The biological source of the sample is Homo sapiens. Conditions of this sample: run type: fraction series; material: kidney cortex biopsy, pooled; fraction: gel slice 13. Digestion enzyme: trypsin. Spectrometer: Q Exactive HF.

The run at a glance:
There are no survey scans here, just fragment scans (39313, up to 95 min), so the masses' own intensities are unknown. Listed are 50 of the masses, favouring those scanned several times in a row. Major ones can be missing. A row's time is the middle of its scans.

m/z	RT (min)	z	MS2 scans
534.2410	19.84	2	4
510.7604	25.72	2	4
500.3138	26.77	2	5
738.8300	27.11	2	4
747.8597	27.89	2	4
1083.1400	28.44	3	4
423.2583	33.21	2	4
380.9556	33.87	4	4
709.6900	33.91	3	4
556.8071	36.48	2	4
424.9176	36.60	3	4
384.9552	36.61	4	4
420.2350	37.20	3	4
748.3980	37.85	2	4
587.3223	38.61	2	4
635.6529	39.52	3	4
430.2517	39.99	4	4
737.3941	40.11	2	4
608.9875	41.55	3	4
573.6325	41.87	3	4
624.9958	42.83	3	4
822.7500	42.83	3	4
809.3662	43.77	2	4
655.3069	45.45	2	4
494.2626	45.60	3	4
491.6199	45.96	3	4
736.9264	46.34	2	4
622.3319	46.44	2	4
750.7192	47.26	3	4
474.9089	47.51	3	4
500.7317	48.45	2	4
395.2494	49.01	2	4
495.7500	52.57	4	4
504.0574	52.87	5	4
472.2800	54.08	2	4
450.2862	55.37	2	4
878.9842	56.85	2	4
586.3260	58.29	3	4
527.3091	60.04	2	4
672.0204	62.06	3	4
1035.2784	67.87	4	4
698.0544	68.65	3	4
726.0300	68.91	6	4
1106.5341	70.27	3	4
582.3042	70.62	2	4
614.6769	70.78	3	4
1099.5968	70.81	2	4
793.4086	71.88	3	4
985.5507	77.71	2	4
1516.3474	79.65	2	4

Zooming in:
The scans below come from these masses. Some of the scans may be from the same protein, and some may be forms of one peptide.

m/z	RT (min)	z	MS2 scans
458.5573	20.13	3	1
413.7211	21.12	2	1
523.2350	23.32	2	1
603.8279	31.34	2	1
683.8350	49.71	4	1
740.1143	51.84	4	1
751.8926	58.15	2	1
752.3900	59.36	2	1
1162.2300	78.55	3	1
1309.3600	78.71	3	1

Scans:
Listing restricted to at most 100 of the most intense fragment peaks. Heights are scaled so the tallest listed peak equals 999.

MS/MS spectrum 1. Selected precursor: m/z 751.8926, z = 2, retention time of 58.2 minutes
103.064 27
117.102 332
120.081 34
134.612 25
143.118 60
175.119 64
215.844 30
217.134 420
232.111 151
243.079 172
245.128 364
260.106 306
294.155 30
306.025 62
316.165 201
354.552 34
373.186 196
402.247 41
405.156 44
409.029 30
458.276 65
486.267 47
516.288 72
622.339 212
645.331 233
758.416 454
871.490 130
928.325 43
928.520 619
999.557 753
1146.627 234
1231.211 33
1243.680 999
Candidate sequences:
1. VC[Carbamidomethyl]PFAGILENGAVR, probability 99%
From: Beta-2-glycoprotein 1 (APOH, P02749)
Assigned peaks: 120.081 = Imm-F, 175.119 = y1, 217.134 = internal PF-CO, 232.111 = a2, 245.128 = internal PF, 260.106 = b2, 316.165 = internal PFA, 373.186 = internal PFAG, 402.247 = y4, 405.156 = internal C[Carbamidomethyl]PF, 516.288 = y5, 622.339 = y12^2, 645.331 = y6, 758.416 = y7, 928.520 = y9, 999.557 = y10, 1146.627 = y11, 1243.680 = y12

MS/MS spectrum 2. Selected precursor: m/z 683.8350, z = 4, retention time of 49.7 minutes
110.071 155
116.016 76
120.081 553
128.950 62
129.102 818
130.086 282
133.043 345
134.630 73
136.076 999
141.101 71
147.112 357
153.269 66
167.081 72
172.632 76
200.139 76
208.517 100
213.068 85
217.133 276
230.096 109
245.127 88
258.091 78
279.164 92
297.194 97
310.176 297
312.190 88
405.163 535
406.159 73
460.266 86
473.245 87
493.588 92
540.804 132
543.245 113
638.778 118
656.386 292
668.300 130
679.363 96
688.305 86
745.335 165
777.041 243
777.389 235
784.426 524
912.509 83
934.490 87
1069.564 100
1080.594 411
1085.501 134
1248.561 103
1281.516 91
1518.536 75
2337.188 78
Candidate sequences:
1. C[Carbamidomethyl]PFPSRPDN[Deamidated]GFVNYPAKPTLYYK, probability 90%
From: Beta-2-glycoprotein 1 (APOH, P02749)
Assigned peaks: 120.081 = Imm-F, 129.102 = y1-H2O, 130.086 = y1-NH3, 133.043 = a1, 136.076 = Imm-Y, 147.112 = y1, 200.139 = internal AK, 217.133 = internal PF-CO, 230.096 = a2, 245.127 = internal PF, 258.091 = b2, 297.194 = internal PAK, 310.176 = y2, 312.190 = internal PTL, 405.163 = b3, 473.245 = y3, 540.804 = y9^2, 638.778 = b11^2, 668.300 = internal PSRPDN[Deamidated], 679.363 = y11^2, 688.305 = b12^2, 745.335 = b6, 784.426 = y6, 912.509 = y7, 1080.594 = y9

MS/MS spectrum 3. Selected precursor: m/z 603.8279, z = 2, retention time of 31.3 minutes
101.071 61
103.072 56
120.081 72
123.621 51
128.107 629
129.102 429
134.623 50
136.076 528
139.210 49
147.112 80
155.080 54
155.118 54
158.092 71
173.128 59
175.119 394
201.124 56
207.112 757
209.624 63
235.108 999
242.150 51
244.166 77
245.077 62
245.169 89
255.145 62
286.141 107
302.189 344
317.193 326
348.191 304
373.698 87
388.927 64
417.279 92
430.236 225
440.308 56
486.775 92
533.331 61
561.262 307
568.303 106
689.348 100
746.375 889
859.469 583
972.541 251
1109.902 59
Candidate sequences:
1. AYLLGKEDAAR, probability 99%
From: Sequestosome-1 (SQSTM1, Q13501)
Assigned peaks: 136.076 = Imm-Y, 158.092 = y1-NH3, 175.119 = y1, 207.112 = a2, 235.108 = b2, 245.077 = internal ED, 317.193 = y3, 348.191 = b3, 373.698 = y7^2, 430.236 = y8^2, 486.775 = y9^2, 561.262 = y5, 568.303 = y10^2, 689.348 = y6, 746.375 = y7, 859.469 = y8, 972.541 = y9

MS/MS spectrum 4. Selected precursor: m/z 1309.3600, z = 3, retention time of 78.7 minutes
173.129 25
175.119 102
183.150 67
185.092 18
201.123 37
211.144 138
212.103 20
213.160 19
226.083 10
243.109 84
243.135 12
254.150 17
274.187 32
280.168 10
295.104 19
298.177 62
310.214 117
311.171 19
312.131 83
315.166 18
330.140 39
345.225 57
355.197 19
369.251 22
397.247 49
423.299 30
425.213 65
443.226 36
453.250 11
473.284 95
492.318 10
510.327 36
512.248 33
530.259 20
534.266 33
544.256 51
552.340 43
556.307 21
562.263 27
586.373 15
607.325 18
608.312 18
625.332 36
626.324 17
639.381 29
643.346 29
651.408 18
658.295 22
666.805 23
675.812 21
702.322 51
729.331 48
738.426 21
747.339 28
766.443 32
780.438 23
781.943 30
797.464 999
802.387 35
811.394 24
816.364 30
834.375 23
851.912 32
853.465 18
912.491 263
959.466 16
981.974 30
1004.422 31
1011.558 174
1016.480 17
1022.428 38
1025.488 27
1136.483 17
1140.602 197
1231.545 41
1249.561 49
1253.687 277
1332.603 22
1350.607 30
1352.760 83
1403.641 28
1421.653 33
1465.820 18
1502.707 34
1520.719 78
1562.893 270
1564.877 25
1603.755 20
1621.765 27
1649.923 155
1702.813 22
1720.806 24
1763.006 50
Candidate sequences: no peptide assigned

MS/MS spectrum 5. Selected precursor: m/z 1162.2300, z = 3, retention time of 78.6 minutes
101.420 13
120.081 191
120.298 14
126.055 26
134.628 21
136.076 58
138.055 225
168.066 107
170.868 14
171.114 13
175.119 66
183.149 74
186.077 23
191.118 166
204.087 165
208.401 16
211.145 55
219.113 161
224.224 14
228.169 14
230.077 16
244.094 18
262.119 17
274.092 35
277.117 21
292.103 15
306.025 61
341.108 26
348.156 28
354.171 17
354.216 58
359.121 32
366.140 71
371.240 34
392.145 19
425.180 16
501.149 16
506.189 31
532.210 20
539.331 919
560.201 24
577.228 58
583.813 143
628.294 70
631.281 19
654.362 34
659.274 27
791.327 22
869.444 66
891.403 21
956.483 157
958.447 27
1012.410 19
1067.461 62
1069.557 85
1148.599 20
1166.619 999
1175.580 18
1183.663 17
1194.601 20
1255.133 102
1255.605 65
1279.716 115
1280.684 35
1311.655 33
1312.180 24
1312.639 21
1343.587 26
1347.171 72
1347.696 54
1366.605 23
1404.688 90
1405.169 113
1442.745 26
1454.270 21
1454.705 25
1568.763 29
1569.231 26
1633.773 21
Candidate sequences:
1. AFENDVDALC[Carbamidomethyl]NLRDFFNYLPLSSQDPAPVR isolated at M+1, probability 85%
From: Propionyl-CoA carboxylase beta chain, mitochondrial (PCCB, P05166)
Assigned peaks: 120.081 = Imm-F, 136.076 = Imm-Y, 175.119 = y1, 183.149 = internal LP-CO, 191.118 = a2, 211.145 = internal LP, 219.113 = b2, 230.077 = internal ND, 244.094 = internal EN, 262.119 = internal FN, 277.117 = internal FE, 341.108 = internal END-H2O, 348.156 = b3, 354.216 = y3-NH3, 359.121 = internal END, 371.240 = y3, 425.180 = internal FNY, 506.189 = internal FEND, 539.331 = y5, 560.201 = b5-NH3, 577.228 = b5, 583.813 = y11^2, 628.294 = internal PLSSQD, 654.362 = y6, 659.274 = b6-NH3, 791.327 = b7, 869.444 = y8, 956.483 = y9, 1069.557 = y10, 1148.599 = y11-H2O, 1166.619 = y11, 1255.133 = y21^2, 1255.605 = b21-H2O^2, 1279.716 = y12, 1311.655 = y22^2, 1347.171 = y23^2, 1404.688 = y24^2, 1442.745 = y13, 1568.763 = y27^2

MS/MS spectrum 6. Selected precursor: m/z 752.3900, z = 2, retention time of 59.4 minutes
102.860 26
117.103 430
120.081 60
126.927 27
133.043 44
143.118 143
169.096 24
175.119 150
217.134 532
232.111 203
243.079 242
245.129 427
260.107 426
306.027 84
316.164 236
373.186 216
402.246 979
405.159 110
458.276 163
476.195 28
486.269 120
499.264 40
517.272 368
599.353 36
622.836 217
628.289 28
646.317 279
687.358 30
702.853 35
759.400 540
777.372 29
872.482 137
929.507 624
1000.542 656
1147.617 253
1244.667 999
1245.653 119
Compared with scan 1, the neutral mass is about 0.99 Da heavier. Shared peaks include scan 1's b2, y1 and y4. Shifted by that mass: that scan's y5 to 517.272, y6 to 646.317, y7 to 759.400, y9 to 929.507, y10 to 1000.542.
Candidate sequences:
1. VC[Carbamidomethyl]PFAGILEN[Deamidated]GAVR, probability 99%
From: Beta-2-glycoprotein 1 (APOH, P02749)
Assigned peaks: 120.081 = Imm-F, 133.043 = Imm-C(cam), 175.119 = y1, 217.134 = internal PF-CO, 232.111 = a2, 245.129 = internal PF, 260.107 = b2, 316.164 = internal PFA, 373.186 = internal PFAG, 402.246 = y4, 405.159 = internal C[Carbamidomethyl]PF, 476.195 = internal C[Carbamidomethyl]PFA, 486.269 = internal PFAGI, 517.272 = y5, 599.353 = internal PFAGIL, 622.836 = y12^2, 646.317 = y6, 702.853 = y13^2, 759.400 = y7, 872.482 = y8, 929.507 = y9, 1000.542 = y10, 1147.617 = y11, 1244.667 = y12

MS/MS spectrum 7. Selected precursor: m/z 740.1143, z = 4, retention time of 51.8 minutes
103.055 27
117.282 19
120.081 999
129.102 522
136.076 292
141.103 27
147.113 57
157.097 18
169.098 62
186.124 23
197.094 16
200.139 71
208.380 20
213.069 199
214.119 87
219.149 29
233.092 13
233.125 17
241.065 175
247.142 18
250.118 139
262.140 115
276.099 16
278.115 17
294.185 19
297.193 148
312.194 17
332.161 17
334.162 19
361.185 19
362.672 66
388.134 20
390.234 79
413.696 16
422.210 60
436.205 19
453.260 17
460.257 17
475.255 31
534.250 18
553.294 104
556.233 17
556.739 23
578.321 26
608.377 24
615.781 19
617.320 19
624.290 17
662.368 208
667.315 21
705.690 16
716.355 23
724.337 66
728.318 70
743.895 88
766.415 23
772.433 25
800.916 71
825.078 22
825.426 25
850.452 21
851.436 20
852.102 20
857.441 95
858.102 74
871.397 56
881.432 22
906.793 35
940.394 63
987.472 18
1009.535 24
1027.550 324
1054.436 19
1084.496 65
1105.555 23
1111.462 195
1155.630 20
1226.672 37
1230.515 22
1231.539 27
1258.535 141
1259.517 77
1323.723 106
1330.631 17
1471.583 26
Candidate sequences:
1. C[Pyro-carbamidomethyl]PFPSRPDNGFVNYPAKPTLYYKDK, probability 75%
From: Beta-2-glycoprotein 1 (APOH, P02749), if the peptide is right
Assigned peaks: 120.081 = Imm-F, 129.102 = y1-H2O, 136.076 = Imm-Y, 141.103 = internal PA-CO, 147.113 = y1, 169.098 = internal PA, 186.124 = internal VN-CO, 200.139 = internal AK, 213.069 = a2, 214.119 = internal VN, 219.149 = internal FV-CO, 241.065 = b2, 247.142 = internal FV, 250.118 = internal NY-CO, 262.140 = y2, 278.115 = internal NY, 297.193 = internal PAK, 332.161 = internal FPS, 361.185 = internal FVN, 388.134 = b3, 390.234 = y3, 460.257 = internal YPAK, 475.255 = internal PTLY, 553.294 = y4, 556.233 = b10^2, 556.739 = b10^2 13C, 578.321 = y9^2, 608.377 = internal PAKPTL, 662.368 = y11^2, 667.315 = internal PSRPDN, 716.355 = y5, 728.318 = b6, 743.895 = y12^2, 766.415 = internal PTLYYK, 800.916 = y13^2, 825.078 = y21^3, 850.452 = y14^2, 857.441 = y22^3, 940.394 = b8, 1009.535 = y17^2, 1027.550 = y8, 1054.436 = b9, 1111.462 = b10, 1155.630 = y9, 1226.672 = y10, 1258.535 = b11, 1323.723 = y11

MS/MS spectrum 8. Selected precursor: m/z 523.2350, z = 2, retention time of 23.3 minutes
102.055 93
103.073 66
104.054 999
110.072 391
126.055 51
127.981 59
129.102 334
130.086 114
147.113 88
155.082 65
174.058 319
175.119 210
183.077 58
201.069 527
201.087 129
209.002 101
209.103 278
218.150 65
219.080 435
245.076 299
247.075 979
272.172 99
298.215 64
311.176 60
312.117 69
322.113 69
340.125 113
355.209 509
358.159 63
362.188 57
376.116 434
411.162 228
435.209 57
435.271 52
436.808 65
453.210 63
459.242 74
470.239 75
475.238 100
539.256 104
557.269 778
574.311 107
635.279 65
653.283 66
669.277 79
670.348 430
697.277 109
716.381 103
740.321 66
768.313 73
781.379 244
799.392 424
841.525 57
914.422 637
Candidate sequences:
1. MDEISDHAK, probability 99%
From: Eukaryotic translation initiation factor 5 (EIF5, P55010)
Assigned peaks: 102.055 = Imm-E, 104.054 = Imm-M, 110.072 = Imm-H, 129.102 = y1-H2O, 130.086 = y1-NH3, 147.113 = y1, 209.103 = internal HA, 218.150 = y2, 219.080 = a2, 245.076 = internal DE, 247.075 = b2, 322.113 = internal SDH-H2O, 340.125 = internal SDH, 355.209 = y3, 358.159 = internal DEI, 376.116 = b3, 411.162 = internal SDHA, 453.210 = y4-NH3, 470.239 = y4, 539.256 = y5-H2O, 557.269 = y5, 670.348 = y6, 781.379 = y7-H2O, 799.392 = y7, 914.422 = y8

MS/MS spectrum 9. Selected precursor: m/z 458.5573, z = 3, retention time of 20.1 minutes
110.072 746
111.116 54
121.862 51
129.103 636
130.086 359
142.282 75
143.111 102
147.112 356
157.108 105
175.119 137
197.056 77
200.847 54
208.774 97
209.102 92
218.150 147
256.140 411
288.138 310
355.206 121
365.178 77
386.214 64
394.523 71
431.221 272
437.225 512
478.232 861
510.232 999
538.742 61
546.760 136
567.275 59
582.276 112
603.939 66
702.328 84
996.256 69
Relative to scan 8, the neutral mass is about 328.19 Da heavier. Recurring here: scan 8's y1, y2 and y3.
Candidate sequences:
1. RRM[Oxidation]DEISDHAK, probability 99%
From: Eukaryotic translation initiation factor 5 (EIF5, P55010)
Assigned peaks: 110.072 = Imm-H, 129.103 = y1-H2O, 130.086 = y1-NH3, 147.112 = y1, 157.108 = b2^2, 209.102 = internal HA, 218.150 = y2, 288.138 = b4^2, 355.206 = y3, 437.225 = precursor-CH4SO^3, 510.232 = b8^2

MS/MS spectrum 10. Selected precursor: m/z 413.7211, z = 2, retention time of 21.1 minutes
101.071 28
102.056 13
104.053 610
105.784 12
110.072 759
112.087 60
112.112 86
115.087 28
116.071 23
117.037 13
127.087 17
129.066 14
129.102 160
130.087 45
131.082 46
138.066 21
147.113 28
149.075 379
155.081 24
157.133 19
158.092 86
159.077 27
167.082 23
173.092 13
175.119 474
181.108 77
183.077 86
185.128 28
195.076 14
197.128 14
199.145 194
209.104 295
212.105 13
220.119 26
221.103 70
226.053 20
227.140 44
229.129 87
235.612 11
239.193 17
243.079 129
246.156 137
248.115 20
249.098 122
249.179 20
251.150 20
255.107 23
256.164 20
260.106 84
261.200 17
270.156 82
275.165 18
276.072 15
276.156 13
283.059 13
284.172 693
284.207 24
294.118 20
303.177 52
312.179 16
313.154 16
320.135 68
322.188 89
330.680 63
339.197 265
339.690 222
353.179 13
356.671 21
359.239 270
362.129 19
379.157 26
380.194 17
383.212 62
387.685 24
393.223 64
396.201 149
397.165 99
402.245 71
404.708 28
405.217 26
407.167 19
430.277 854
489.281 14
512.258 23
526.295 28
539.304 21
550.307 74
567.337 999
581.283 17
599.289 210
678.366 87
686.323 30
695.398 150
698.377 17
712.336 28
Candidate sequences:
1. MQHAIAR, probability 99%
From: Pyruvate kinase PKLR (PKLR, P30613)
Assigned peaks: 101.071 = Imm-Q, 104.053 = Imm-M, 110.072 = Imm-H, 112.087 = Imm-R-NH3, 157.133 = internal AI-CO, 158.092 = y1-NH3, 175.119 = y1, 181.108 = internal HA-CO, 185.128 = internal AI, 209.104 = internal HA, 229.129 = y2-NH3, 243.079 = b2-NH3, 246.156 = y2, 256.164 = internal AIA, 260.106 = b2, 284.172 = y5^2, 322.188 = internal HAI, 339.690 = y6-NH3^2, 359.239 = y3, 379.157 = b3-H2O, 393.223 = internal HAIA, 397.165 = b3, 430.277 = y4, 550.307 = y5-NH3, 567.337 = y5, 581.283 = b5, 678.366 = y6-NH3, 695.398 = y6

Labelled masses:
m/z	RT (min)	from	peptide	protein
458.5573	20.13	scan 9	RRM[Oxidation]DEISDHAK	EIF5
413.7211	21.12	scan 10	MQHAIAR	PKLR
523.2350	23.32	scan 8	MDEISDHAK	EIF5
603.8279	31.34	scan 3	AYLLGKEDAAR	SQSTM1
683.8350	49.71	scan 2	C[Carbamidomethyl]PFPSRPDN[Deamidated]GFVNYPAKPTLYYK	APOH
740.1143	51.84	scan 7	C[Pyro-carbamidomethyl]PFPSRPDNGFVNYPAKPTLYYKDK (uncertain)	APOH, if the peptide is right
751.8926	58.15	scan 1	VC[Carbamidomethyl]PFAGILENGAVR	APOH
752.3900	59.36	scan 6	VC[Carbamidomethyl]PFAGILEN[Deamidated]GAVR	APOH
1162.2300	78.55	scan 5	AFENDVDALC[Carbamidomethyl]NLRDFFNYLPLSSQDPAPVR isolated at M+1	PCCB
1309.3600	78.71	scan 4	no label	-

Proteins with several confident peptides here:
- Scans 1, 2 and 6: 2 peptides of Beta-2-glycoprotein 1 (APOH, P02749). These scans cover residues 83-96 and 205-227 of its 345 residues. Scan 7 may belong here too.
- Scans 8 and 9: 2 peptides of Eukaryotic translation initiation factor 5 (EIF5, P55010). These scans cover residues 214-224 of its 431 residues.